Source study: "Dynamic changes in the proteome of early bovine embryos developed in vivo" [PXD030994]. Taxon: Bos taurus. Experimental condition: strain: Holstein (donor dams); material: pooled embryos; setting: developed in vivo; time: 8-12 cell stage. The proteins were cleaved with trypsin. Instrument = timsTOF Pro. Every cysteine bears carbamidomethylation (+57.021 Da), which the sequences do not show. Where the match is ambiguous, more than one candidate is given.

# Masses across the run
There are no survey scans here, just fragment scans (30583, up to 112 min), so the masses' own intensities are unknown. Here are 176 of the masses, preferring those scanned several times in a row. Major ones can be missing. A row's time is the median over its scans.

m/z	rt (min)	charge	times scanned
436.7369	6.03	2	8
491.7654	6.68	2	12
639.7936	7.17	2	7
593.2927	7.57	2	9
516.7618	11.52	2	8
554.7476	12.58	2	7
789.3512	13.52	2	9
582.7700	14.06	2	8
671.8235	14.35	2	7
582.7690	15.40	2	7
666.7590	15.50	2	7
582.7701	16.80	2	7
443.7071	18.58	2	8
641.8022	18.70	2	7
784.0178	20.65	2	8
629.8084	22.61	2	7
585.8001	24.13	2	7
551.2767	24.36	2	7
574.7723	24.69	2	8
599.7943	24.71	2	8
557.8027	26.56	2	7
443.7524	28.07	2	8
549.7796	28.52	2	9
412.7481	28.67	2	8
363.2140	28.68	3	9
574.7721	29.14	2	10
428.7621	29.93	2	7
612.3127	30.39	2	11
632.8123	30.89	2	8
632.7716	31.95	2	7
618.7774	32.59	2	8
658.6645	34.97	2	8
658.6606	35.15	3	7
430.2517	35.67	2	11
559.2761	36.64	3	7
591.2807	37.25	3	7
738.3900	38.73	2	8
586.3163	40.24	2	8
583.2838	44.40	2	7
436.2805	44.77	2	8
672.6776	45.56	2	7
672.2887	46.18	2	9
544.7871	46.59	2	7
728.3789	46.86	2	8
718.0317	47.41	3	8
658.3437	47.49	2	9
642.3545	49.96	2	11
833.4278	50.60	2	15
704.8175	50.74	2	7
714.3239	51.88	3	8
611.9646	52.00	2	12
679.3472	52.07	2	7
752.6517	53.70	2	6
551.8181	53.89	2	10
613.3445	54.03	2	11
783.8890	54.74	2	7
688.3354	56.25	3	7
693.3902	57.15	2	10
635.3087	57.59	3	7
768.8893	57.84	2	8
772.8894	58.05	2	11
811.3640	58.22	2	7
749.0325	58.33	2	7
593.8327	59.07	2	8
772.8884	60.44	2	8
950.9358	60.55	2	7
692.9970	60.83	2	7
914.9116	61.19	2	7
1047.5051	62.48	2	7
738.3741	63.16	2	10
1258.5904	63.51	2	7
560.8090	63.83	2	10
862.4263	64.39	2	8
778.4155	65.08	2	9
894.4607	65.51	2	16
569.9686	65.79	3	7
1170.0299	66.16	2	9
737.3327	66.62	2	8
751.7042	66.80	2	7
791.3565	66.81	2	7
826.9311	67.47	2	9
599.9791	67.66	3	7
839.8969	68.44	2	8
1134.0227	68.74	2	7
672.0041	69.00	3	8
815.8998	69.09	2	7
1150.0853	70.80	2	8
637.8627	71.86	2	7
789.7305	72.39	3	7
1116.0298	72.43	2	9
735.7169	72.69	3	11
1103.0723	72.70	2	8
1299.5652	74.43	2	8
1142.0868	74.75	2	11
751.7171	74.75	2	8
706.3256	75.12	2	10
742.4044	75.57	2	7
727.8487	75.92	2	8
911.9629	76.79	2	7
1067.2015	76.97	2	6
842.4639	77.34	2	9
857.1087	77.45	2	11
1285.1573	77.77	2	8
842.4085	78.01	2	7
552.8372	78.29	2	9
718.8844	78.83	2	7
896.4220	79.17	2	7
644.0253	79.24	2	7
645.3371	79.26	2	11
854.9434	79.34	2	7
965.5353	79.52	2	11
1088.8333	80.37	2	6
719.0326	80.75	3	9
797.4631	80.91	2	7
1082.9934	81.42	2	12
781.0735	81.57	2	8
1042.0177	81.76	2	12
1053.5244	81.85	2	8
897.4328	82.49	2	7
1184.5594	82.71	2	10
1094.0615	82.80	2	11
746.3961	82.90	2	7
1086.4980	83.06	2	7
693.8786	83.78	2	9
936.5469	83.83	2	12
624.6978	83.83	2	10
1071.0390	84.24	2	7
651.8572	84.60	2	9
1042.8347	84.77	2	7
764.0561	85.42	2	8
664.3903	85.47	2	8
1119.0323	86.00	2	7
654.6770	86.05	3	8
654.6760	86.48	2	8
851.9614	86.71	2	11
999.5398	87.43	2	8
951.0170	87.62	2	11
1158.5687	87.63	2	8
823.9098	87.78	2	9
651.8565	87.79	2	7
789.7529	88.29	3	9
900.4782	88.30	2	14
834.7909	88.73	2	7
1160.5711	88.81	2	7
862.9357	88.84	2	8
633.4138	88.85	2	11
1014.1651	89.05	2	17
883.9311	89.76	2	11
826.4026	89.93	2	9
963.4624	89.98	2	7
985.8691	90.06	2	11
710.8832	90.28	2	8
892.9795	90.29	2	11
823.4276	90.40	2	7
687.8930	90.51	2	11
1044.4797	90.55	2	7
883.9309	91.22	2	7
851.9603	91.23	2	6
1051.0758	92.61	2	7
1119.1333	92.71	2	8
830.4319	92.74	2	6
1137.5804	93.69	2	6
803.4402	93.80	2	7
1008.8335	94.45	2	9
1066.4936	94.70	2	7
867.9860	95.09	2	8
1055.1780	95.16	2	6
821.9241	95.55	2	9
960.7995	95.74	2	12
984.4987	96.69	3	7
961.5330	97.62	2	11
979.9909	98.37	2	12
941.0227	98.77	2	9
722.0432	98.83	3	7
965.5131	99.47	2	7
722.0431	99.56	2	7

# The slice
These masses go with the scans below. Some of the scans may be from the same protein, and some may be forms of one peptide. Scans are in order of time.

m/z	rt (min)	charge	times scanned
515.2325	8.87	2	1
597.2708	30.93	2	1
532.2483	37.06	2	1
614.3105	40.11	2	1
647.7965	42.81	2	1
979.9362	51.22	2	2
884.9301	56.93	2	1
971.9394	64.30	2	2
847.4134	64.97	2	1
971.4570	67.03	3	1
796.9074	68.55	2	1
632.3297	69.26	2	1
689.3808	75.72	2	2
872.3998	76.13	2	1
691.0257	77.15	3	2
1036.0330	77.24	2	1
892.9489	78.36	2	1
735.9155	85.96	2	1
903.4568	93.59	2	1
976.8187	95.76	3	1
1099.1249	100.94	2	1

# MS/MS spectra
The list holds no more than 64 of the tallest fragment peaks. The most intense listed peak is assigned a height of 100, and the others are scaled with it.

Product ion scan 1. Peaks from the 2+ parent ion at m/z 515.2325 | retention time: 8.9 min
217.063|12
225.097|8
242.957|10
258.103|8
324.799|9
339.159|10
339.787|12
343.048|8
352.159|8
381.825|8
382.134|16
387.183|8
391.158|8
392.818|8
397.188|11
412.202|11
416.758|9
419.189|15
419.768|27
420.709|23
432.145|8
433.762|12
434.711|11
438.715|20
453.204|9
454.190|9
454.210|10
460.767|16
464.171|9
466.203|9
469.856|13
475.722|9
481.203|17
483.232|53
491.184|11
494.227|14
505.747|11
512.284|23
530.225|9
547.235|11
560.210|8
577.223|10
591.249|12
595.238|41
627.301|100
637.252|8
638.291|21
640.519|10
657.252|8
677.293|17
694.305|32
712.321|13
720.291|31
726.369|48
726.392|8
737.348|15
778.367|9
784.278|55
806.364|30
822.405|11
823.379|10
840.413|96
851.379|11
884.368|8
Suggested sequence: (+42.01)-M(+15.99)NVDHEVK (confidence 99%)
Peak assignments:
217.063|12 = ?
225.097|8 = ?
242.957|10 = ?
258.103|8 = ?
324.799|9 = ?
339.159|10 = b3-CH4SO
339.787|12 = ?
343.048|8 = ?
352.159|8 = int(VDH)
381.825|8 = ?
382.134|16 = ?
387.183|8 = ?
391.158|8 = ?
392.818|8 = ?
397.188|11 = ?
412.202|11 = y7-NH3^2+
416.758|9 = ?
419.189|15 = ?
419.768|27 = ?
420.709|23 = y7^2+
432.145|8 = ?
433.762|12 = ?
434.711|11 = ?
438.715|20 = ?
453.204|9 = ?
454.190|9 = b4-CH4SO
454.210|10 = ?
460.767|16 = ?
464.171|9 = ?
466.203|9 = ?
469.856|13 = ?
475.722|9 = ?
481.203|17 = ?
483.232|53 = parent-CH4SO^2+
491.184|11 = ?
494.227|14 = ?
505.747|11 = ?
512.284|23 = y4
530.225|9 = ?
547.235|11 = ?
560.210|8 = ?
577.223|10 = ?
591.249|12 = ?
595.238|41 = ?
627.301|100 = y5
637.252|8 = ?
638.291|21 = ?
640.519|10 = ?
657.252|8 = ?
677.293|17 = ?
694.305|32 = ?
712.321|13 = ?
720.291|31 = ?
726.369|48 = y6
726.392|8 = ?
737.348|15 = ?
778.367|9 = ?
784.278|55 = b6
806.364|30 = ?
822.405|11 = y7-H2O
823.379|10 = y7-NH3
840.413|96 = y7
851.379|11 = ?
884.368|8 = ?

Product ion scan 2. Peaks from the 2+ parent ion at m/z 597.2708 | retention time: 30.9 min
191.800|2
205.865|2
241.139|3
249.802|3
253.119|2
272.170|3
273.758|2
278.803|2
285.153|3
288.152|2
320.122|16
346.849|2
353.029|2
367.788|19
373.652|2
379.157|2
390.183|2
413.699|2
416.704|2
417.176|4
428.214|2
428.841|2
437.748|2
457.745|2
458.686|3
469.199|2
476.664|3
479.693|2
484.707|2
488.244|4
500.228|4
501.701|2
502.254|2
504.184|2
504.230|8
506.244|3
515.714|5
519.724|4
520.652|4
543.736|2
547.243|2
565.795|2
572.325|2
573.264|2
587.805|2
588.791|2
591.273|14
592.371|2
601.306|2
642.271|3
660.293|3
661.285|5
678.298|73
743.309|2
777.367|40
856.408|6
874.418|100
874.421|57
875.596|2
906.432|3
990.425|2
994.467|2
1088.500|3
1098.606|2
Suggested sequence: DGFPVSSEAER (confidence 90%)
Peak assignments:
191.800|2 = ?
205.865|2 = ?
241.139|3 = ?
249.802|3 = ?
253.119|2 = ?
272.170|3 = ?
273.758|2 = ?
278.803|2 = ?
285.153|3 = ?
288.152|2 = ?
320.122|16 = b3
346.849|2 = ?
353.029|2 = ?
367.788|19 = ?
373.652|2 = ?
379.157|2 = ?
390.183|2 = ?
413.699|2 = ?
416.704|2 = ?
417.176|4 = b4
428.214|2 = ?
428.841|2 = ?
437.748|2 = ?
457.745|2 = ?
458.686|3 = ?
469.199|2 = ?
476.664|3 = ?
479.693|2 = ?
484.707|2 = ?
488.244|4 = ?
500.228|4 = ?
501.701|2 = ?
502.254|2 = y9-H2O^2+
504.184|2 = ?
504.230|8 = y4
506.244|3 = ?
515.714|5 = ?
519.724|4 = ?
520.652|4 = ?
543.736|2 = ?
547.243|2 = ?
565.795|2 = ?
572.325|2 = ?
573.264|2 = y5-H2O
587.805|2 = ?
588.791|2 = ?
591.273|14 = y5
592.371|2 = ?
601.306|2 = ?
642.271|3 = ?
660.293|3 = y6-H2O
661.285|5 = y6-NH3
678.298|73 = y6
743.309|2 = ?
777.367|40 = y7
856.408|6 = y8-H2O
874.418|100 = ?
874.421|57 = y8
875.596|2 = ?
906.432|3 = ?
990.425|2 = ?
994.467|2 = ?
1088.500|3 = ?
1098.606|2 = ?

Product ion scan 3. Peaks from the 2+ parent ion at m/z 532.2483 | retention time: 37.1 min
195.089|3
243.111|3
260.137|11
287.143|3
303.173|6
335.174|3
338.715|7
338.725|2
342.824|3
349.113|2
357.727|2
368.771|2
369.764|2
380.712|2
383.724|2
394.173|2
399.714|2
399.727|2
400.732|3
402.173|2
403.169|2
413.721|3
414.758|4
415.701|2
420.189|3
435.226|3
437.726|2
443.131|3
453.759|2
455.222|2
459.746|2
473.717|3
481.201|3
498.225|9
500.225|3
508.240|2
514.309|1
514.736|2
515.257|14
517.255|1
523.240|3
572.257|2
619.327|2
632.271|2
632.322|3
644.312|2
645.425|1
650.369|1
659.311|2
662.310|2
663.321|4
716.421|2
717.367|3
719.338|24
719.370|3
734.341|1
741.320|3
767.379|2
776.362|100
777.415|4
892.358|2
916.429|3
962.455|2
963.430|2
Suggested sequence: TWGGFPDQR (confidence 99%)
Peak assignments:
195.089|3 = ?
243.111|3 = ?
260.137|11 = a2
287.143|3 = ?
303.173|6 = y2
335.174|3 = ?
338.715|7 = ?
338.725|2 = ?
342.824|3 = ?
349.113|2 = ?
357.727|2 = ?
368.771|2 = ?
369.764|2 = ?
380.712|2 = ?
383.724|2 = ?
394.173|2 = ?
399.714|2 = ?
399.727|2 = ?
400.732|3 = ?
402.173|2 = b4
403.169|2 = ?
413.721|3 = ?
414.758|4 = ?
415.701|2 = ?
420.189|3 = ?
435.226|3 = ?
437.726|2 = ?
443.131|3 = ?
453.759|2 = ?
455.222|2 = ?
459.746|2 = ?
473.717|3 = ?
481.201|3 = ?
498.225|9 = y4-NH3
500.225|3 = ?
508.240|2 = ?
514.309|1 = ?
514.736|2 = ?
515.257|14 = y4
517.255|1 = ?
523.240|3 = parent-H2O^2+
572.257|2 = ?
619.327|2 = ?
632.271|2 = ?
632.322|3 = ?
644.312|2 = y5-H2O
645.425|1 = ?
650.369|1 = ?
659.311|2 = ?
662.310|2 = y5
663.321|4 = ?
716.421|2 = ?
717.367|3 = ?
719.338|24 = y6
719.370|3 = ?
734.341|1 = ?
741.320|3 = ?
767.379|2 = ?
776.362|100 = y7
777.415|4 = ?
892.358|2 = ?
916.429|3 = ?
962.455|2 = y8
963.430|2 = ?

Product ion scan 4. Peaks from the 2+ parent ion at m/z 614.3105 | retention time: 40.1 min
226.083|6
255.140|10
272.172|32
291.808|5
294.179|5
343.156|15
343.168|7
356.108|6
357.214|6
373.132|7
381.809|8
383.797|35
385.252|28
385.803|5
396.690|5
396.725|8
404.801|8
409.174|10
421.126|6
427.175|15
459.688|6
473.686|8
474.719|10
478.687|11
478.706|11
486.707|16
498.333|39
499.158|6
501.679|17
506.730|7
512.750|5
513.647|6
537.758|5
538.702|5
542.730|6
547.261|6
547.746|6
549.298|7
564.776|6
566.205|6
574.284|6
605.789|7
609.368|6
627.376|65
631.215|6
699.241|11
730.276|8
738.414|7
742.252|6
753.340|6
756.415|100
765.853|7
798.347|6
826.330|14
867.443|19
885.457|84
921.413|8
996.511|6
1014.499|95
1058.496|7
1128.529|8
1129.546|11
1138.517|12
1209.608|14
Suggested sequence: VNEEEELIPR (confidence 99%)
Peak assignments:
226.083|6 = ?
255.140|10 = y2-NH3
272.172|32 = y2
291.808|5 = ?
294.179|5 = ?
343.156|15 = b3
343.168|7 = ?
356.108|6 = ?
357.214|6 = ?
373.132|7 = int(NEE)
381.809|8 = ?
383.797|35 = ?
385.252|28 = y3
385.803|5 = ?
396.690|5 = ?
396.725|8 = ?
404.801|8 = ?
409.174|10 = ?
421.126|6 = ?
427.175|15 = ?
459.688|6 = ?
473.686|8 = ?
474.719|10 = ?
478.687|11 = ?
478.706|11 = ?
486.707|16 = ?
498.333|39 = y4
499.158|6 = ?
501.679|17 = ?
506.730|7 = ?
512.750|5 = ?
513.647|6 = ?
537.758|5 = ?
538.702|5 = ?
542.730|6 = ?
547.261|6 = ?
547.746|6 = ?
549.298|7 = ?
564.776|6 = y9^2+
566.205|6 = ?
574.284|6 = ?
605.789|7 = parent-NH3^2+
609.368|6 = y5-H2O
627.376|65 = y5
631.215|6 = ?
699.241|11 = ?
730.276|8 = b6
738.414|7 = y6-H2O
742.252|6 = ?
753.340|6 = ?
756.415|100 = y6
765.853|7 = ?
798.347|6 = ?
826.330|14 = b7-NH3
867.443|19 = y7-H2O
885.457|84 = y7
921.413|8 = ?
996.511|6 = ?
1014.499|95 = y8
1058.496|7 = ?
1128.529|8 = y9
1129.546|11 = ?
1138.517|12 = ?
1209.608|14 = ?

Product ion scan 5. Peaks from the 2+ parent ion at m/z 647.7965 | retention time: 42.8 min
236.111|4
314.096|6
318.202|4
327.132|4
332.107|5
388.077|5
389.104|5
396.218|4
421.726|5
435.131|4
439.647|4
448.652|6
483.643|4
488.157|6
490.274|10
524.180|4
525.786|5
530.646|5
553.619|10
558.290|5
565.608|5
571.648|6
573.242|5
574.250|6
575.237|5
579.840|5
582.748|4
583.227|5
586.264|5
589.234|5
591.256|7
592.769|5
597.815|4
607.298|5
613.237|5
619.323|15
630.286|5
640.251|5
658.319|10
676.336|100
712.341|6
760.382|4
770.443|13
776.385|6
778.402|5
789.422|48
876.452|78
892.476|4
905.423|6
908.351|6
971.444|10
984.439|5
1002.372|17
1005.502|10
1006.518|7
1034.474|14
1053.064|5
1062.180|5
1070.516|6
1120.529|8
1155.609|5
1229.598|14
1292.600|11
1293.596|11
Suggested sequence: SSDESLGEMALR (confidence 99%)
Peak assignments:
236.111|4 = ?
314.096|6 = int(SDE-H2O)
318.202|4 = ?
327.132|4 = ?
332.107|5 = int(SDE)
388.077|5 = ?
389.104|5 = ?
396.218|4 = ?
421.726|5 = ?
435.131|4 = ?
439.647|4 = ?
448.652|6 = ?
483.643|4 = ?
488.157|6 = b5-H2O
490.274|10 = y4
524.180|4 = ?
525.786|5 = ?
530.646|5 = ?
553.619|10 = ?
558.290|5 = ?
565.608|5 = ?
571.648|6 = ?
573.242|5 = ?
574.250|6 = ?
575.237|5 = ?
579.840|5 = ?
582.748|4 = ?
583.227|5 = ?
586.264|5 = ?
589.234|5 = ?
591.256|7 = ?
592.769|5 = ?
597.815|4 = ?
607.298|5 = ?
613.237|5 = ?
619.323|15 = y5
630.286|5 = ?
640.251|5 = ?
658.319|10 = y6-H2O
676.336|100 = y6
712.341|6 = ?
760.382|4 = ?
770.443|13 = ?
776.385|6 = ?
778.402|5 = ?
789.422|48 = y7
876.452|78 = y8
892.476|4 = ?
905.423|6 = ?
908.351|6 = ?
971.444|10 = ?
984.439|5 = ?
1002.372|17 = ?
1005.502|10 = y9
1006.518|7 = ?
1034.474|14 = ?
1053.064|5 = ?
1062.180|5 = ?
1070.516|6 = ?
1120.529|8 = y10
1155.609|5 = ?
1229.598|14 = ?
1292.600|11 = ?
1293.596|11 = ?

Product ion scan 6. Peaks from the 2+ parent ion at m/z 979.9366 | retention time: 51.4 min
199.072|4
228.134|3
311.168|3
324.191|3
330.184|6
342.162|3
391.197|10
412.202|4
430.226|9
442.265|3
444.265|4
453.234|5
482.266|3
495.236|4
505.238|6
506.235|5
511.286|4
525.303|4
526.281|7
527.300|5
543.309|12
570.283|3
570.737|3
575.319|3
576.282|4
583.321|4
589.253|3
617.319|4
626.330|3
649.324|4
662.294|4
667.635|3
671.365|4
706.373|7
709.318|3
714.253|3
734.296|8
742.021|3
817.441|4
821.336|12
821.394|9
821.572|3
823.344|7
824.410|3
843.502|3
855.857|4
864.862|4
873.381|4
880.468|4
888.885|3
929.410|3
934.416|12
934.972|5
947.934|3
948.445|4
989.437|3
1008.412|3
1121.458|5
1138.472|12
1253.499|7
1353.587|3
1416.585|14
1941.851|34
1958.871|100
Suggested sequence: TLNLTYDGM(+15.99)LSNDGGM(+15.99)PK (confidence 99%)
Peak assignments:
199.072|4 = ?
228.134|3 = ?
311.168|3 = b3-H2O
324.191|3 = ?
330.184|6 = ?
342.162|3 = ?
391.197|10 = y3
412.202|4 = ?
430.226|9 = ?
442.265|3 = b4
444.265|4 = ?
453.234|5 = ?
482.266|3 = ?
495.236|4 = ?
505.238|6 = y5
506.235|5 = ?
511.286|4 = ?
525.303|4 = b5-H2O
526.281|7 = b5-NH3
527.300|5 = ?
543.309|12 = b5
570.283|3 = ?
570.737|3 = ?
575.319|3 = ?
576.282|4 = ?
583.321|4 = ?
589.253|3 = ?
617.319|4 = ?
626.330|3 = ?
649.324|4 = ?
662.294|4 = ?
667.635|3 = ?
671.365|4 = ?
706.373|7 = b6
709.318|3 = ?
714.253|3 = ?
734.296|8 = ?
742.021|3 = ?
817.441|4 = ?
821.336|12 = y8
821.394|9 = b7
821.572|3 = ?
823.344|7 = ?
824.410|3 = ?
843.502|3 = ?
855.857|4 = ?
864.862|4 = ?
873.381|4 = ?
880.468|4 = ?
888.885|3 = ?
929.410|3 = y17^2+
934.416|12 = y9
934.972|5 = ?
947.934|3 = parent-CH4SO^2+
948.445|4 = ?
989.437|3 = ?
1008.412|3 = b9-NH3
1121.458|5 = y11-NH3
1138.472|12 = y11
1253.499|7 = y12
1353.587|3 = ?
1416.585|14 = ?
1941.851|34 = ?
1958.871|100 = parent

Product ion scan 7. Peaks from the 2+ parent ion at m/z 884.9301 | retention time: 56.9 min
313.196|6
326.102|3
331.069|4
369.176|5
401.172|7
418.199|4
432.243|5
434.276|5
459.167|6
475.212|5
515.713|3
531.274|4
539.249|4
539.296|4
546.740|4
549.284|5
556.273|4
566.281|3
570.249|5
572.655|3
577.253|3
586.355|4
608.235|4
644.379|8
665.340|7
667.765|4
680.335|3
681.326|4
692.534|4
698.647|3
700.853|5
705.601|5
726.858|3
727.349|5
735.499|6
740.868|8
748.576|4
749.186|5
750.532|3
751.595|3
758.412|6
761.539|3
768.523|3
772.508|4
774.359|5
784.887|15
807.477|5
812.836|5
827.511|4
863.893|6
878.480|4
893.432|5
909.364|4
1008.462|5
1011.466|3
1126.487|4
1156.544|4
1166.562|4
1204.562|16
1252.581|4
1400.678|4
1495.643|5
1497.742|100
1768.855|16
Suggested sequence: AEAPPVDETTNLLNER (confidence 99%)
Peak assignments:
313.196|6 = ?
326.102|3 = ?
331.069|4 = ?
369.176|5 = b4
401.172|7 = y3-NH3
418.199|4 = y3
432.243|5 = ?
434.276|5 = ?
459.167|6 = ?
475.212|5 = ?
515.713|3 = ?
531.274|4 = ?
539.249|4 = ?
539.296|4 = ?
546.740|4 = ?
549.284|5 = ?
556.273|4 = ?
566.281|3 = ?
570.249|5 = ?
572.655|3 = ?
577.253|3 = ?
586.355|4 = ?
608.235|4 = ?
644.379|8 = y5
665.340|7 = ?
667.765|4 = ?
680.335|3 = b7
681.326|4 = ?
692.534|4 = ?
698.647|3 = ?
700.853|5 = y12^2+
705.601|5 = ?
726.858|3 = ?
727.349|5 = ?
735.499|6 = ?
740.868|8 = y13-NH3^2+
748.576|4 = ?
749.186|5 = ?
750.532|3 = ?
751.595|3 = ?
758.412|6 = y6
761.539|3 = ?
768.523|3 = ?
772.508|4 = ?
774.359|5 = ?
784.887|15 = y14^2+
807.477|5 = ?
812.836|5 = ?
827.511|4 = ?
863.893|6 = ?
878.480|4 = ?
893.432|5 = ?
909.364|4 = ?
1008.462|5 = ?
1011.466|3 = b10
1126.487|4 = ?
1156.544|4 = ?
1166.562|4 = ?
1204.562|16 = y10
1252.581|4 = ?
1400.678|4 = y12
1495.643|5 = ?
1497.742|100 = y13
1768.855|16 = parent

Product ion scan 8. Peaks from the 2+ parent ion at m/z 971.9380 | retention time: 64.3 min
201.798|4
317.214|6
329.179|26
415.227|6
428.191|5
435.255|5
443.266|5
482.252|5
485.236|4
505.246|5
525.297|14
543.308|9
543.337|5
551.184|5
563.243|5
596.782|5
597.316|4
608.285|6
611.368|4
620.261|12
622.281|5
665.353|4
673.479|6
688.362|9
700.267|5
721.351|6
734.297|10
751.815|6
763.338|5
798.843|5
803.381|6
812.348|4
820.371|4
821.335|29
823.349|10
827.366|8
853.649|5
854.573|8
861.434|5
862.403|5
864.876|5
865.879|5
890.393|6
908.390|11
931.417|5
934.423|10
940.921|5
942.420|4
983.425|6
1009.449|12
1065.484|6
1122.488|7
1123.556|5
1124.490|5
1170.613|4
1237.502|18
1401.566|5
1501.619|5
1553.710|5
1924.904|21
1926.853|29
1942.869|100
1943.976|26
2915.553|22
Against scan 6, the neutral mass is about 16.00 Da lighter. The peaks in common include scan 6's b5, y5, y8 and y9. Shifted by that mass: scan 6's y11 to 1122.488, y12 to 1237.502.
Suggested sequence: TLNLTYDGMLSNDGGM(+15.99)PK (confidence 99%)
Peak assignments:
201.798|4 = ?
317.214|6 = ?
329.179|26 = b3
415.227|6 = ?
428.191|5 = ?
435.255|5 = ?
443.266|5 = ?
482.252|5 = ?
485.236|4 = ?
505.246|5 = y5
525.297|14 = b5-H2O
543.308|9 = b5
543.337|5 = ?
551.184|5 = ?
563.243|5 = ?
596.782|5 = ?
597.316|4 = ?
608.285|6 = ?
611.368|4 = ?
620.261|12 = y6
622.281|5 = ?
665.353|4 = ?
673.479|6 = ?
688.362|9 = b6-H2O
700.267|5 = ?
721.351|6 = ?
734.297|10 = y7
751.815|6 = ?
763.338|5 = ?
798.843|5 = y15-H2O^2+
803.381|6 = b7-H2O
812.348|4 = ?
820.371|4 = ?
821.335|29 = y8
823.349|10 = ?
827.366|8 = ?
853.649|5 = ?
854.573|8 = ?
861.434|5 = ?
862.403|5 = ?
864.876|5 = y16^2+
865.879|5 = ?
890.393|6 = ?
908.390|11 = ?
931.417|5 = ?
934.423|10 = y9
940.921|5 = ?
942.420|4 = ?
983.425|6 = ?
1009.449|12 = b9
1065.484|6 = y10
1122.488|7 = y11
1123.556|5 = ?
1124.490|5 = ?
1170.613|4 = ?
1237.502|18 = y12
1401.566|5 = ?
1501.619|5 = y14
1553.710|5 = ?
1924.904|21 = ?
1926.853|29 = ?
1942.869|100 = parent
1943.976|26 = ?
2915.553|22 = ?

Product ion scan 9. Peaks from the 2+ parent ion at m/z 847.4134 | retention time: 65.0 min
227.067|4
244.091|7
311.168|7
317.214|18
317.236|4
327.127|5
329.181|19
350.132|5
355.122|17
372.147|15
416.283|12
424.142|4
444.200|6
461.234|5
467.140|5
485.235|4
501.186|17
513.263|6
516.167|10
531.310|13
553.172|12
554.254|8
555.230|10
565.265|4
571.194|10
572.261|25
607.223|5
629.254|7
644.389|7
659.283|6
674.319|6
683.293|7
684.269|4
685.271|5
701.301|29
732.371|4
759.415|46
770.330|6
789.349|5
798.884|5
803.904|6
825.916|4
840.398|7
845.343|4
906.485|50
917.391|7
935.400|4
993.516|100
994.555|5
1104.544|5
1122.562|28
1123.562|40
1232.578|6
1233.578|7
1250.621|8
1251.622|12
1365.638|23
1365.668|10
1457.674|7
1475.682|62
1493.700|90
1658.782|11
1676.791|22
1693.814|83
Suggested sequence: SIQDQESFDLDVAVK (confidence 99%)
Peak assignments:
227.067|4 = ?
244.091|7 = int(QD)
311.168|7 = b3-H2O
317.214|18 = y3
317.236|4 = ?
327.127|5 = ?
329.181|19 = b3
350.132|5 = int(SFD)
355.122|17 = ?
372.147|15 = int(QDQ)
416.283|12 = y4
424.142|4 = ?
444.200|6 = b4
461.234|5 = ?
467.140|5 = ?
485.235|4 = ?
501.186|17 = int(QDQE)
513.263|6 = ?
516.167|10 = ?
531.310|13 = y5
553.172|12 = ?
554.254|8 = b5-H2O
555.230|10 = b5-NH3
565.265|4 = ?
571.194|10 = ?
572.261|25 = b5
607.223|5 = ?
629.254|7 = ?
644.389|7 = y6
659.283|6 = ?
674.319|6 = y12-H2O^2+
683.293|7 = b6-H2O
684.269|4 = b6-NH3
685.271|5 = ?
701.301|29 = b6
732.371|4 = ?
759.415|46 = y7
770.330|6 = b7-H2O
789.349|5 = ?
798.884|5 = ?
803.904|6 = y14^2+
825.916|4 = ?
840.398|7 = ?
845.343|4 = ?
906.485|50 = y8
917.391|7 = b8-H2O
935.400|4 = b8
993.516|100 = y9
994.555|5 = ?
1104.544|5 = y10-H2O
1122.562|28 = y10
1123.562|40 = ?
1232.578|6 = ?
1233.578|7 = y11-NH3
1250.621|8 = y11
1251.622|12 = y11 isotope
1365.638|23 = ?
1365.668|10 = y12
1457.674|7 = ?
1475.682|62 = y13-H2O
1493.700|90 = y13
1658.782|11 = ?
1676.791|22 = ?
1693.814|83 = parent

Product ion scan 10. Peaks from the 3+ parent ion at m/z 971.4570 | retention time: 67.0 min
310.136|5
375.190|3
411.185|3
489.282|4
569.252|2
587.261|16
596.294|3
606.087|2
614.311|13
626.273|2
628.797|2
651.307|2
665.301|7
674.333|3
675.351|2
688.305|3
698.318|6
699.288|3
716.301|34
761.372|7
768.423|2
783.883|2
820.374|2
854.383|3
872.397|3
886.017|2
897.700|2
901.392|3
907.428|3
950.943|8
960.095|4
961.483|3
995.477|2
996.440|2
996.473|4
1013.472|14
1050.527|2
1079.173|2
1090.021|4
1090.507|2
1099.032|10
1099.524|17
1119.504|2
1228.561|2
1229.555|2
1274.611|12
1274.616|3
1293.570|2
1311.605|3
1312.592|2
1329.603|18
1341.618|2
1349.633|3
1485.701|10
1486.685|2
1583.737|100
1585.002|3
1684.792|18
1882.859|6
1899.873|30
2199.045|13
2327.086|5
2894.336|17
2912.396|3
Suggested sequence: SQLEEEPSISQTPPDPESSLSGELNNK (confidence 90%)
Peak assignments:
310.136|5 = int(PPD)
375.190|3 = y3
411.185|3 = int(TPPD)
489.282|4 = ?
569.252|2 = b5-H2O
587.261|16 = b5
596.294|3 = ?
606.087|2 = ?
614.311|13 = int(PSISQT)
626.273|2 = ?
628.797|2 = y12-H2O^2+
651.307|2 = ?
665.301|7 = ?
674.333|3 = y6
675.351|2 = ?
688.305|3 = a6
698.318|6 = ?
699.288|3 = ?
716.301|34 = b6
761.372|7 = y7
768.423|2 = ?
783.883|2 = ?
820.374|2 = ?
854.383|3 = ?
872.397|3 = ?
886.017|2 = ?
897.700|2 = ?
901.392|3 = ?
907.428|3 = ?
950.943|8 = ?
960.095|4 = ?
961.483|3 = y9
995.477|2 = ?
996.440|2 = b9-NH3
996.473|4 = ?
1013.472|14 = b9
1050.527|2 = ?
1079.173|2 = ?
1090.021|4 = y21-H2O^2+
1090.507|2 = y21-NH3^2+
1099.032|10 = y21^2+
1099.524|17 = y21^2+ isotope
1119.504|2 = ?
1228.561|2 = b11
1229.555|2 = b11 isotope
1274.611|12 = ?
1274.616|3 = y12
1293.570|2 = ?
1311.605|3 = b12-H2O
1312.592|2 = b12-NH3
1329.603|18 = b12
1341.618|2 = ?
1349.633|3 = ?
1485.701|10 = ?
1486.685|2 = y14
1583.737|100 = y15
1585.002|3 = ?
1684.792|18 = y16
1882.859|6 = y18-NH3
1899.873|30 = y18
2199.045|13 = ?
2327.086|5 = ?
2894.336|17 = ?
2912.396|3 = ?

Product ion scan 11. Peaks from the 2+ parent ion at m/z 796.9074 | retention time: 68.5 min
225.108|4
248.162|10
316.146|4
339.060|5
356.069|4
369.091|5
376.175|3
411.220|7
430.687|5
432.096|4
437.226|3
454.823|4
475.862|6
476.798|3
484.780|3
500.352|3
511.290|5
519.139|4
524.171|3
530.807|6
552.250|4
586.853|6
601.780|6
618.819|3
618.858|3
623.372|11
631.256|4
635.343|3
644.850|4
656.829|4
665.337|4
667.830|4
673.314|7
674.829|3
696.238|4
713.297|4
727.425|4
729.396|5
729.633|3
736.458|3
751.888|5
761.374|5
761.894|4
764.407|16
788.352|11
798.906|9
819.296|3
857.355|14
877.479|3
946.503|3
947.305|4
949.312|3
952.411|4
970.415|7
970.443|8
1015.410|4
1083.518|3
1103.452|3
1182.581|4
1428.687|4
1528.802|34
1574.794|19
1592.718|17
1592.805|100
Suggested sequence: AM(+15.99)SLDHWLIVYTK (confidence 90%)
Peak assignments:
225.108|4 = ?
248.162|10 = y2
316.146|4 = ?
339.060|5 = ?
356.069|4 = ?
369.091|5 = ?
376.175|3 = ?
411.220|7 = y3
430.687|5 = ?
432.096|4 = ?
437.226|3 = ?
454.823|4 = ?
475.862|6 = ?
476.798|3 = ?
484.780|3 = ?
500.352|3 = ?
511.290|5 = ?
519.139|4 = ?
524.171|3 = ?
530.807|6 = ?
552.250|4 = ?
586.853|6 = ?
601.780|6 = ?
618.819|3 = ?
618.858|3 = ?
623.372|11 = y5
631.256|4 = ?
635.343|3 = y10-H2O^2+
644.850|4 = ?
656.829|4 = ?
665.337|4 = ?
667.830|4 = ?
673.314|7 = ?
674.829|3 = ?
696.238|4 = ?
713.297|4 = ?
727.425|4 = ?
729.396|5 = ?
729.633|3 = ?
736.458|3 = y6
751.888|5 = ?
761.374|5 = y12^2+
761.894|4 = ?
764.407|16 = ?
788.352|11 = ?
798.906|9 = ?
819.296|3 = ?
857.355|14 = b7
877.479|3 = ?
946.503|3 = ?
947.305|4 = ?
949.312|3 = ?
952.411|4 = b8-H2O
970.415|7 = ?
970.443|8 = b8
1015.410|4 = ?
1083.518|3 = b9
1103.452|3 = ?
1182.581|4 = b10
1428.687|4 = b12-H2O
1528.802|34 = ?
1574.794|19 = ?
1592.718|17 = ?
1592.805|100 = parent

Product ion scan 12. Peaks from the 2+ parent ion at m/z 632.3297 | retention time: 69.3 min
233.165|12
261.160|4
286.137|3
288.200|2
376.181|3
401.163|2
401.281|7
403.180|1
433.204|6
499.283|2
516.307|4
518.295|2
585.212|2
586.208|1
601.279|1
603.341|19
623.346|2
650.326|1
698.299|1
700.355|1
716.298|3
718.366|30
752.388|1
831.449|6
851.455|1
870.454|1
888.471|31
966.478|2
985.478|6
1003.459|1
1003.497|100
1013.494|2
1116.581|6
Suggested sequence: FDLDVAVKDNK (confidence 60%); FLDDVAVKDNK (confidence 30%)
The peaks leave doubt about the order of one residue pair.
Peak assignments under the best match:
233.165|12 = ?
261.160|4 = ?
286.137|3 = int(DVA)
288.200|2 = ?
376.181|3 = b3
401.163|2 = ?
401.281|7 = ?
403.180|1 = ?
433.204|6 = ?
499.283|2 = ?
516.307|4 = ?
518.295|2 = ?
585.212|2 = ?
586.208|1 = ?
601.279|1 = ?
603.341|19 = y5
623.346|2 = ?
650.326|1 = ?
698.299|1 = ?
700.355|1 = ?
716.298|3 = ?
718.366|30 = ?
752.388|1 = ?
831.449|6 = ?
851.455|1 = ?
870.454|1 = y8-H2O
888.471|31 = b8
966.478|2 = ?
985.478|6 = b9-H2O
1003.459|1 = ?
1003.497|100 = b9
1013.494|2 = ?
1116.581|6 = y10

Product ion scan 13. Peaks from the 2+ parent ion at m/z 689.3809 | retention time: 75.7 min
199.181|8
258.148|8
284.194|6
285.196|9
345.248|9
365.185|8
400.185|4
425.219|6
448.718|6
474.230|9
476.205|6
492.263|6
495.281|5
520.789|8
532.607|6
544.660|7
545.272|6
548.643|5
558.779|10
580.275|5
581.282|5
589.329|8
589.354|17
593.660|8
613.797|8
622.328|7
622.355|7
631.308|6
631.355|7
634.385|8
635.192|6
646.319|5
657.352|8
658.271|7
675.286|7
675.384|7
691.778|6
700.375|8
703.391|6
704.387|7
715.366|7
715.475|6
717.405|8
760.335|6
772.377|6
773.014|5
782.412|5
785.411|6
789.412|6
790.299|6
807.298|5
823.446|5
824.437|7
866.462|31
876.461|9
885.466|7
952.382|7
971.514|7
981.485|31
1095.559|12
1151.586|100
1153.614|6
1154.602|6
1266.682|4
Suggested sequence: ILGLDYNIISEK (confidence 99%)
Peak assignments:
199.181|8 = a2
258.148|8 = y2-H2O
284.194|6 = b3
285.196|9 = ?
345.248|9 = ?
365.185|8 = ?
400.185|4 = ?
425.219|6 = y7-NH3^2+
448.718|6 = ?
474.230|9 = ?
476.205|6 = ?
492.263|6 = ?
495.281|5 = ?
520.789|8 = ?
532.607|6 = ?
544.660|7 = ?
545.272|6 = ?
548.643|5 = ?
558.779|10 = ?
580.275|5 = ?
581.282|5 = ?
589.329|8 = ?
589.354|17 = y5
593.660|8 = ?
613.797|8 = ?
622.328|7 = ?
622.355|7 = ?
631.308|6 = ?
631.355|7 = ?
634.385|8 = ?
635.192|6 = ?
646.319|5 = ?
657.352|8 = b6-H2O
658.271|7 = ?
675.286|7 = ?
675.384|7 = b6
691.778|6 = ?
700.375|8 = ?
703.391|6 = y6
704.387|7 = ?
715.366|7 = ?
715.475|6 = ?
717.405|8 = ?
760.335|6 = ?
772.377|6 = b7-NH3
773.014|5 = ?
782.412|5 = ?
785.411|6 = ?
789.412|6 = b7
790.299|6 = ?
807.298|5 = ?
823.446|5 = ?
824.437|7 = ?
866.462|31 = y7
876.461|9 = ?
885.466|7 = b8-NH3
952.382|7 = ?
971.514|7 = ?
981.485|31 = y8
1095.559|12 = ?
1151.586|100 = y10
1153.614|6 = ?
1154.602|6 = ?
1266.682|4 = ?

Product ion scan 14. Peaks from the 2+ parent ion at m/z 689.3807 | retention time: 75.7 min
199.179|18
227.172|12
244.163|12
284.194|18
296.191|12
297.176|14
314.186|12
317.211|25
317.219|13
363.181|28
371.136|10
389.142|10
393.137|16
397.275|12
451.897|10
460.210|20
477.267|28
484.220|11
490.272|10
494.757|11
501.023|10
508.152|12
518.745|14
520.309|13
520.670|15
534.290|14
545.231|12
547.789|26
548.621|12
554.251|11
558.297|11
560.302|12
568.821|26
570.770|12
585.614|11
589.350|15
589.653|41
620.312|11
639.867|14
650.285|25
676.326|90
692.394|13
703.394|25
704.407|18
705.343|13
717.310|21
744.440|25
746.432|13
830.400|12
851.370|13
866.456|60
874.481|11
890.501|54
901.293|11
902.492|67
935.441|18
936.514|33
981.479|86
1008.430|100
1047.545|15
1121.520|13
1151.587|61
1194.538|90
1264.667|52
The same precursor as scan 13 and at about the same time. Shared peaks include that scan's b3, y5, y6, y7, y8 and y10.
Suggested sequence: ILGLDYNIISEK (confidence 99%)
Peak assignments:
199.179|18 = a2
227.172|12 = b2
244.163|12 = ?
284.194|18 = b3
296.191|12 = ?
297.176|14 = ?
314.186|12 = ?
317.211|25 = ?
317.219|13 = ?
363.181|28 = y3
371.136|10 = ?
389.142|10 = ?
393.137|16 = int(DYN)
397.275|12 = b4
451.897|10 = ?
460.210|20 = ?
477.267|28 = ?
484.220|11 = ?
490.272|10 = ?
494.757|11 = ?
501.023|10 = ?
508.152|12 = ?
518.745|14 = ?
520.309|13 = ?
520.670|15 = ?
534.290|14 = ?
545.231|12 = ?
547.789|26 = y9^2+
548.621|12 = ?
554.251|11 = ?
558.297|11 = ?
560.302|12 = ?
568.821|26 = ?
570.770|12 = ?
585.614|11 = ?
589.350|15 = y5
589.653|41 = ?
620.312|11 = ?
639.867|14 = ?
650.285|25 = ?
676.326|90 = ?
692.394|13 = ?
703.394|25 = y6
704.407|18 = ?
705.343|13 = ?
717.310|21 = ?
744.440|25 = ?
746.432|13 = ?
830.400|12 = ?
851.370|13 = ?
866.456|60 = y7
874.481|11 = ?
890.501|54 = ?
901.293|11 = ?
902.492|67 = b8
935.441|18 = ?
936.514|33 = ?
981.479|86 = y8
1008.430|100 = ?
1047.545|15 = ?
1121.520|13 = ?
1151.587|61 = y10
1194.538|90 = ?
1264.667|52 = y11

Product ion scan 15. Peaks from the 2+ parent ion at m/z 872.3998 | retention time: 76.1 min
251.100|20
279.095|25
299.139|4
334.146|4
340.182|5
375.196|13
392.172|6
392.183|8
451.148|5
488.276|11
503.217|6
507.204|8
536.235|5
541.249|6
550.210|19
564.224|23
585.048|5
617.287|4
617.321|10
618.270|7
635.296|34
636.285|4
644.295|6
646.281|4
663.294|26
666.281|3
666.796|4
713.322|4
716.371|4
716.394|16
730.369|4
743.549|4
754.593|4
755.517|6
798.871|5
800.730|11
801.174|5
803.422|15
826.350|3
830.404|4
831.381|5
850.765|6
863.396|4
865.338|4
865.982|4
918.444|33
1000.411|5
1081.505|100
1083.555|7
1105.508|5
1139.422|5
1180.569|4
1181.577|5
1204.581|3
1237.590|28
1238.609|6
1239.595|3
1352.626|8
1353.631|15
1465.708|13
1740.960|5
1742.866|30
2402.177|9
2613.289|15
Suggested sequence: DYIDGVYDSVELAER (confidence 99%)
Peak assignments:
251.100|20 = a2
279.095|25 = b2
299.139|4 = ?
334.146|4 = ?
340.182|5 = ?
375.196|13 = y3
392.172|6 = ?
392.183|8 = b3
451.148|5 = ?
488.276|11 = y4
503.217|6 = ?
507.204|8 = b4
536.235|5 = a5
541.249|6 = y9^2+
550.210|19 = ?
564.224|23 = b5
585.048|5 = ?
617.287|4 = ?
617.321|10 = y5
618.270|7 = ?
635.296|34 = a6
636.285|4 = ?
644.295|6 = ?
646.281|4 = ?
663.294|26 = b6
666.281|3 = ?
666.796|4 = ?
713.322|4 = ?
716.371|4 = ?
716.394|16 = y6
730.369|4 = ?
743.549|4 = ?
754.593|4 = ?
755.517|6 = ?
798.871|5 = ?
800.730|11 = ?
801.174|5 = ?
803.422|15 = y7
826.350|3 = b7
830.404|4 = ?
831.381|5 = ?
850.765|6 = ?
863.396|4 = parent-H2O^2+
865.338|4 = ?
865.982|4 = ?
918.444|33 = y8
1000.411|5 = ?
1081.505|100 = y9
1083.555|7 = ?
1105.508|5 = ?
1139.422|5 = ?
1180.569|4 = y10
1181.577|5 = y10 isotope
1204.581|3 = ?
1237.590|28 = y11
1238.609|6 = ?
1239.595|3 = ?
1352.626|8 = y12
1353.631|15 = ?
1465.708|13 = y13
1740.960|5 = ?
1742.866|30 = ?
2402.177|9 = ?
2613.289|15 = ?

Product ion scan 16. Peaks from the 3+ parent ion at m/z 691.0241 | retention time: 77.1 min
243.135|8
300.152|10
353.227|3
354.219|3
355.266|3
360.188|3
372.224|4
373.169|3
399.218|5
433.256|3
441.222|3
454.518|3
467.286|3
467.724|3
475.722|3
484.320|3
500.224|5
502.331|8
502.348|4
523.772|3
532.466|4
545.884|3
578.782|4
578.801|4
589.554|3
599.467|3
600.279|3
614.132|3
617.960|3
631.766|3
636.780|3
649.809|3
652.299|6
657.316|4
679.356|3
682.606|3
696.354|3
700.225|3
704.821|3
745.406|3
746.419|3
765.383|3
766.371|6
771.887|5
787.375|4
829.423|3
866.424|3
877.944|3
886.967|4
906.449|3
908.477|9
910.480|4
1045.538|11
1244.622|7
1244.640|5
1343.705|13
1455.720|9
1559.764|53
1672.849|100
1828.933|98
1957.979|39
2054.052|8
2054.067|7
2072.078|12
Suggested sequence: LEGVLSEVAQHYQDTLIR (confidence 99%)
Peak assignments:
243.135|8 = b2
300.152|10 = b3
353.227|3 = ?
354.219|3 = ?
355.266|3 = ?
360.188|3 = ?
372.224|4 = ?
373.169|3 = ?
399.218|5 = b4
433.256|3 = ?
441.222|3 = ?
454.518|3 = ?
467.286|3 = ?
467.724|3 = ?
475.722|3 = ?
484.320|3 = y4-H2O
500.224|5 = int(AQHY)
502.331|8 = y4
502.348|4 = ?
523.772|3 = ?
532.466|4 = ?
545.884|3 = ?
578.782|4 = y9-NH3^2+
578.801|4 = ?
589.554|3 = ?
599.467|3 = ?
600.279|3 = ?
614.132|3 = ?
617.960|3 = ?
631.766|3 = ?
636.780|3 = ?
649.809|3 = ?
652.299|6 = ?
657.316|4 = ?
679.356|3 = ?
682.606|3 = ?
696.354|3 = ?
700.225|3 = ?
704.821|3 = ?
745.406|3 = y6
746.419|3 = ?
765.383|3 = ?
766.371|6 = ?
771.887|5 = y13-NH3^2+
787.375|4 = ?
829.423|3 = ?
866.424|3 = ?
877.944|3 = y15-NH3^2+
886.967|4 = ?
906.449|3 = y16-NH3^2+
908.477|9 = y7
910.480|4 = ?
1045.538|11 = y8
1244.622|7 = ?
1244.640|5 = y10
1343.705|13 = y11
1455.720|9 = y12-NH3
1559.764|53 = y13
1672.849|100 = y14
1828.933|98 = y16
1957.979|39 = y17
2054.052|8 = ?
2054.067|7 = ?
2072.078|12 = ?

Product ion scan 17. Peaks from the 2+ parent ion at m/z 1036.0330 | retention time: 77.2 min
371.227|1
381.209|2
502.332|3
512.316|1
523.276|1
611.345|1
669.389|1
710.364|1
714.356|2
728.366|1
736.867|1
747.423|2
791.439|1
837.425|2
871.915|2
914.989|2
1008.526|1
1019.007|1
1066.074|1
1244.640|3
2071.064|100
Suggested sequence: LEGVLSEVAQHYQDTLIR (confidence 90%)
Peak assignments:
371.227|1 = ?
381.209|2 = b4-H2O
502.332|3 = y4
512.316|1 = b5
523.276|1 = ?
611.345|1 = ?
669.389|1 = ?
710.364|1 = b7-H2O
714.356|2 = ?
728.366|1 = y12-NH3^2+
736.867|1 = y12^2+
747.423|2 = ?
791.439|1 = ?
837.425|2 = ?
871.915|2 = ?
914.989|2 = y16^2+
1008.526|1 = b10-H2O
1019.007|1 = ?
1066.074|1 = ?
1244.640|3 = y10
2071.064|100 = ?

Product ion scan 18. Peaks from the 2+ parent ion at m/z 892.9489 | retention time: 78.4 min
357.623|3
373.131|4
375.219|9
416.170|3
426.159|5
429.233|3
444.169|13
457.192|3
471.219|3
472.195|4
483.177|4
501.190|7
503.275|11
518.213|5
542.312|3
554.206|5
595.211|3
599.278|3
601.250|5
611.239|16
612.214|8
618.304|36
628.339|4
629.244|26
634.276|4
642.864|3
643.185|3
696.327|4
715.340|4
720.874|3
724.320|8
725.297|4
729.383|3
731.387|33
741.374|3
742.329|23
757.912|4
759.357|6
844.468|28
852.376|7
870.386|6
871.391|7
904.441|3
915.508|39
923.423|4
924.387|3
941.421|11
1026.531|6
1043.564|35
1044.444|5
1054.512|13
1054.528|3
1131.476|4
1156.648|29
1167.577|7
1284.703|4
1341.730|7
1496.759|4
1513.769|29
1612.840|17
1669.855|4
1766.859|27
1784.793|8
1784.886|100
Suggested sequence: DGVGDGQLQALIDQEVK (confidence 99%)
Peak assignments:
357.623|3 = ?
373.131|4 = int(DQE)
375.219|9 = y3
416.170|3 = a5
426.159|5 = b5-H2O
429.233|3 = ?
444.169|13 = b5
457.192|3 = ?
471.219|3 = ?
472.195|4 = ?
483.177|4 = b6-H2O
501.190|7 = b6
503.275|11 = y4
518.213|5 = ?
542.312|3 = ?
554.206|5 = ?
595.211|3 = ?
599.278|3 = ?
601.250|5 = a7
611.239|16 = b7-H2O
612.214|8 = b7-NH3
618.304|36 = y5
628.339|4 = ?
629.244|26 = b7
634.276|4 = ?
642.864|3 = ?
643.185|3 = ?
696.327|4 = ?
715.340|4 = ?
720.874|3 = ?
724.320|8 = b8-H2O
725.297|4 = b8-NH3
729.383|3 = ?
731.387|33 = y6
741.374|3 = ?
742.329|23 = b8
757.912|4 = ?
759.357|6 = ?
844.468|28 = y7
852.376|7 = b9-H2O
870.386|6 = b9
871.391|7 = ?
904.441|3 = ?
915.508|39 = y8
923.423|4 = ?
924.387|3 = ?
941.421|11 = b10
1026.531|6 = y9-NH3
1043.564|35 = y9
1044.444|5 = ?
1054.512|13 = b11
1054.528|3 = ?
1131.476|4 = ?
1156.648|29 = y10
1167.577|7 = ?
1284.703|4 = y11
1341.730|7 = y12
1496.759|4 = ?
1513.769|29 = y14
1612.840|17 = y15
1669.855|4 = y16
1766.859|27 = ?
1784.793|8 = ?
1784.886|100 = parent

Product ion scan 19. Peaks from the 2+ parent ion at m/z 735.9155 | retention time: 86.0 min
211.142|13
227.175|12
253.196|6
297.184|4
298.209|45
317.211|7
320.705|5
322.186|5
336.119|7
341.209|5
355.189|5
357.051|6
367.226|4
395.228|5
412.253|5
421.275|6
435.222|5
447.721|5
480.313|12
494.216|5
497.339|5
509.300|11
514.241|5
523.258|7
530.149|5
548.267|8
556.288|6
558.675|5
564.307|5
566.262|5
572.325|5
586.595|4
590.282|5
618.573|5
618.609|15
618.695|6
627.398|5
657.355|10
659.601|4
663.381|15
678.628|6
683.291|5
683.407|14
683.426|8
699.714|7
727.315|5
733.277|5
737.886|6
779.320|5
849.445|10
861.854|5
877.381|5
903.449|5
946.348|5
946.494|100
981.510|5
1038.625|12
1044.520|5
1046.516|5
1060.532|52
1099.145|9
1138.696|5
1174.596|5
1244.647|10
Suggested sequence: LLALNPDAVELFR (confidence 99%)
Peak assignments:
211.142|13 = ?
227.175|12 = b2
253.196|6 = ?
297.184|4 = ?
298.209|45 = b3
317.211|7 = ?
320.705|5 = ?
322.186|5 = y2
336.119|7 = ?
341.209|5 = ?
355.189|5 = ?
357.051|6 = ?
367.226|4 = ?
395.228|5 = ?
412.253|5 = int(LALN)
421.275|6 = ?
435.222|5 = ?
447.721|5 = ?
480.313|12 = ?
494.216|5 = ?
497.339|5 = ?
509.300|11 = ?
514.241|5 = ?
523.258|7 = ?
530.149|5 = ?
548.267|8 = ?
556.288|6 = ?
558.675|5 = ?
564.307|5 = y4
566.262|5 = ?
572.325|5 = ?
586.595|4 = ?
590.282|5 = ?
618.573|5 = ?
618.609|15 = ?
618.695|6 = ?
627.398|5 = ?
657.355|10 = ?
659.601|4 = ?
663.381|15 = y5
678.628|6 = ?
683.291|5 = ?
683.407|14 = ?
683.426|8 = ?
699.714|7 = ?
727.315|5 = ?
733.277|5 = ?
737.886|6 = ?
779.320|5 = ?
849.445|10 = y7
861.854|5 = ?
877.381|5 = ?
903.449|5 = ?
946.348|5 = ?
946.494|100 = y8
981.510|5 = ?
1038.625|12 = ?
1044.520|5 = ?
1046.516|5 = ?
1060.532|52 = y9
1099.145|9 = ?
1138.696|5 = ?
1174.596|5 = ?
1244.647|10 = y11

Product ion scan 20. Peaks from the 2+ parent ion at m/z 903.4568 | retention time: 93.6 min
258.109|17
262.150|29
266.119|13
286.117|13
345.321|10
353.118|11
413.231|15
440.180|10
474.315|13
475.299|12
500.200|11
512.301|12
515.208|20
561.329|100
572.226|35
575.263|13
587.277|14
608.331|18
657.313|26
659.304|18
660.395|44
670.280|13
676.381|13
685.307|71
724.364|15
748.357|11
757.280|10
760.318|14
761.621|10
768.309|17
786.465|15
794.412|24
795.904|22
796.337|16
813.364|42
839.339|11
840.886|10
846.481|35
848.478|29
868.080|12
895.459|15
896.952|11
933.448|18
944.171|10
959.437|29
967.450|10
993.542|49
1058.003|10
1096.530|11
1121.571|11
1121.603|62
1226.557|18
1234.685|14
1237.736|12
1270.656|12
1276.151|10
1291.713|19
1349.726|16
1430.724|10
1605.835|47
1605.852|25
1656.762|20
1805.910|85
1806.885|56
Suggested sequence: AEQEGGLQFWVSLVSR (confidence 99%)
Peak assignments:
258.109|17 = ?
262.150|29 = y2
266.119|13 = ?
286.117|13 = ?
345.321|10 = ?
353.118|11 = ?
413.231|15 = ?
440.180|10 = b4-H2O
474.315|13 = ?
475.299|12 = ?
500.200|11 = ?
512.301|12 = ?
515.208|20 = b5
561.329|100 = y5
572.226|35 = b6
575.263|13 = ?
587.277|14 = ?
608.331|18 = ?
657.313|26 = a7
659.304|18 = ?
660.395|44 = y6
670.280|13 = ?
676.381|13 = ?
685.307|71 = b7
724.364|15 = ?
748.357|11 = ?
757.280|10 = ?
760.318|14 = ?
761.621|10 = ?
768.309|17 = ?
786.465|15 = ?
794.412|24 = y14-H2O^2+
795.904|22 = ?
796.337|16 = b8-NH3
813.364|42 = b8
839.339|11 = ?
840.886|10 = ?
846.481|35 = y7
848.478|29 = ?
868.080|12 = ?
895.459|15 = ?
896.952|11 = ?
933.448|18 = ?
944.171|10 = ?
959.437|29 = ?
967.450|10 = ?
993.542|49 = y8
1058.003|10 = ?
1096.530|11 = ?
1121.571|11 = ?
1121.603|62 = y9
1226.557|18 = ?
1234.685|14 = y10
1237.736|12 = ?
1270.656|12 = ?
1276.151|10 = ?
1291.713|19 = y11
1349.726|16 = ?
1430.724|10 = ?
1605.835|47 = y14
1605.852|25 = ?
1656.762|20 = ?
1805.910|85 = parent
1806.885|56 = ?

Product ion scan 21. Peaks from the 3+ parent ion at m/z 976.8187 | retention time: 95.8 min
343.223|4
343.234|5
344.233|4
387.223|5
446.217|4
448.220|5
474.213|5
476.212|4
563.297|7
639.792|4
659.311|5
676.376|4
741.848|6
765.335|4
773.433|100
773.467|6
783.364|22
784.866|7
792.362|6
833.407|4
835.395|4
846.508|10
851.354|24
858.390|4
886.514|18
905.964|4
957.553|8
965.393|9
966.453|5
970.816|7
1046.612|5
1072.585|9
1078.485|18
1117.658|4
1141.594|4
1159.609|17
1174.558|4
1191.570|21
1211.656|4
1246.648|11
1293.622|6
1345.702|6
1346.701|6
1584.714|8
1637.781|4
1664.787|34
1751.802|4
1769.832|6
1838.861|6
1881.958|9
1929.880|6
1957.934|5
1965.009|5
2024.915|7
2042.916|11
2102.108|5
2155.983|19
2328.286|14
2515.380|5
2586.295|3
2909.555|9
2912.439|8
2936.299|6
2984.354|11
Suggested sequence: SGM(+15.99)ALM(+15.99)EVNLLSGFTVSSDAIPLSDTLK (confidence 99%)
Peak assignments:
343.223|4 = ?
343.234|5 = y3-H2O
344.233|4 = ?
387.223|5 = y7^2+
446.217|4 = ?
448.220|5 = a5
474.213|5 = ?
476.212|4 = b5
563.297|7 = y5
639.792|4 = ?
659.311|5 = ?
676.376|4 = y6
741.848|6 = ?
765.335|4 = ?
773.433|100 = y7
773.467|6 = ?
783.364|22 = ?
784.866|7 = ?
792.362|6 = ?
833.407|4 = ?
835.395|4 = ?
846.508|10 = ?
851.354|24 = b8
858.390|4 = ?
886.514|18 = y8
905.964|4 = ?
957.553|8 = y9
965.393|9 = b9
966.453|5 = ?
970.816|7 = parent-H2O^3+
1046.612|5 = ?
1072.585|9 = y10
1078.485|18 = b10
1117.658|4 = ?
1141.594|4 = y11-H2O
1159.609|17 = y11
1174.558|4 = b11-NH3
1191.570|21 = b11
1211.656|4 = ?
1246.648|11 = y12
1293.622|6 = ?
1345.702|6 = y13
1346.701|6 = y13 isotope
1584.714|8 = ?
1637.781|4 = ?
1664.787|34 = b16-H2O
1751.802|4 = b17-H2O
1769.832|6 = b17
1838.861|6 = b18-H2O
1881.958|9 = ?
1929.880|6 = ?
1957.934|5 = ?
1965.009|5 = ?
2024.915|7 = b20-H2O
2042.916|11 = b20
2102.108|5 = ?
2155.983|19 = b21
2328.286|14 = ?
2515.380|5 = ?
2586.295|3 = ?
2909.555|9 = ?
2912.439|8 = ?
2936.299|6 = ?
2984.354|11 = ?

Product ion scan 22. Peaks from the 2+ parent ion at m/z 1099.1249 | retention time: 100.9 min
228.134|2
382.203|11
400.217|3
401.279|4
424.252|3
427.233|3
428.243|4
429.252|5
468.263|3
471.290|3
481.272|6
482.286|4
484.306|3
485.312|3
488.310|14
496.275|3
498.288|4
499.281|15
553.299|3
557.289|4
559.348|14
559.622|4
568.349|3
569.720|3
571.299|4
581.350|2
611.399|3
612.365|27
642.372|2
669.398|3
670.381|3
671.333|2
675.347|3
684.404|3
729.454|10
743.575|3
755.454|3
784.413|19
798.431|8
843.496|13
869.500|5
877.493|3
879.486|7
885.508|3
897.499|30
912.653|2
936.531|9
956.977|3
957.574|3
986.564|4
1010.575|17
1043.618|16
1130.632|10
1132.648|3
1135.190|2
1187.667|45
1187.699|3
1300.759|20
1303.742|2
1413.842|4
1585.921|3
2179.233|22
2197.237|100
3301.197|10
Suggested sequence: VQVTAIGDILGSSINGLASLIR (confidence 99%)
Peak assignments:
228.134|2 = b2
382.203|11 = ?
400.217|3 = int(QVTA)
401.279|4 = y3
424.252|3 = ?
427.233|3 = ?
428.243|4 = b4
429.252|5 = ?
468.263|3 = ?
471.290|3 = y4-NH3
481.272|6 = b5-H2O
482.286|4 = ?
484.306|3 = ?
485.312|3 = ?
488.310|14 = y4
496.275|3 = ?
498.288|4 = ?
499.281|15 = b5
553.299|3 = ?
557.289|4 = ?
559.348|14 = y5
559.622|4 = ?
568.349|3 = ?
569.720|3 = ?
571.299|4 = ?
581.350|2 = ?
611.399|3 = ?
612.365|27 = b6
642.372|2 = y13-NH3^2+
669.398|3 = b7
670.381|3 = ?
671.333|2 = ?
675.347|3 = ?
684.404|3 = ?
729.454|10 = y7
743.575|3 = ?
755.454|3 = ?
784.413|19 = b8
798.431|8 = ?
843.496|13 = y8
869.500|5 = a9
877.493|3 = ?
879.486|7 = b9-H2O
885.508|3 = y18^2+
897.499|30 = b9
912.653|2 = ?
936.531|9 = ?
956.977|3 = ?
957.574|3 = ?
986.564|4 = ?
1010.575|17 = b10
1043.618|16 = y10
1130.632|10 = y11
1132.648|3 = ?
1135.190|2 = ?
1187.667|45 = y12
1187.699|3 = ?
1300.759|20 = y13
1303.742|2 = ?
1413.842|4 = y14
1585.921|3 = y16
2179.233|22 = ?
2197.237|100 = parent
3301.197|10 = ?

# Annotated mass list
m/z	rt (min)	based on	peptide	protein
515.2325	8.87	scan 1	(+42.01)-M(+15.99)NVDHEVK	ABRACL
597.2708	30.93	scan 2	DGFPVSSEAER	ERGIC3
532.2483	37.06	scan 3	TWGGFPDQR	CCNI2
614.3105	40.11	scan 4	VNEEEELIPR	CCNI2
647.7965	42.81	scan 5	SSDESLGEMALR	CCNI2
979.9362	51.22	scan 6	TLNLTYDGM(+15.99)LSNDGGM(+15.99)PK	MAGE domain-containing protein (G3MYS0)
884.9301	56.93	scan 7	AEAPPVDETTNLLNER	CNNM4
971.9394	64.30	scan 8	TLNLTYDGMLSNDGGM(+15.99)PK	MAGE domain-containing protein (G3MYS0)
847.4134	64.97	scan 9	SIQDQESFDLDVAVK	CD109
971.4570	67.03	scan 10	SQLEEEPSISQTPPDPESSLSGELNNK	MAGE domain-containing protein (G3MYS0)
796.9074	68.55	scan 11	AM(+15.99)SLDHWLIVYTK	PIWIL3
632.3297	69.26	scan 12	FDLDVAVKDNK (uncertain)	CD109, if the peptide is right
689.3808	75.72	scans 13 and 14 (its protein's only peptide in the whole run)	ILGLDYNIISEK	ODAD2 (rests on one peptide)
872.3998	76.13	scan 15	DYIDGVYDSVELAER	CD109
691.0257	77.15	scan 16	LEGVLSEVAQHYQDTLIR	IQGAP1
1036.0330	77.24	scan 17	LEGVLSEVAQHYQDTLIR	IQGAP1
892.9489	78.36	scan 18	DGVGDGQLQALIDQEVK	PIWIL3
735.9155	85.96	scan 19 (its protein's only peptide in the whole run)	LLALNPDAVELFR	UBAC1 (rests on one peptide)
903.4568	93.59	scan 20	AEQEGGLQFWVSLVSR	CD109
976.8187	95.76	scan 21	SGM(+15.99)ALM(+15.99)EVNLLSGFTVSSDAIPLSDTLK	CD109
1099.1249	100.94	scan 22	VQVTAIGDILGSSINGLASLIR	CD109

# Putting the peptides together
- Scans 3, 4 and 5: 3 peptides of Cyclin-G1 (CCNI2, E1BC90). These scans cover residues 25-36, 117-125 and 212-221 of its 361 residues.
- Scans 6, 8 and 10: 2 peptides of MAGE domain-containing protein (LOC508073, G3MYS0). These scans cover residues 97-123 and 192-209 of its 348 residues.
- Scans 9, 15, 20, 21 and 22: 5 peptides of CD109 antigen (CD109, A0A3Q1M6A2). These scans cover residues 649-663, 895-916, 1115-1130, 1274-1288 and 1311-1338 of its 1445 residues. Scan 12 may belong here too.
- Scans 11 and 18: 2 peptides of PIWIL3 (PIWIL3, E1B838). These scans cover residues 516-528 and 728-744 of its 890 residues.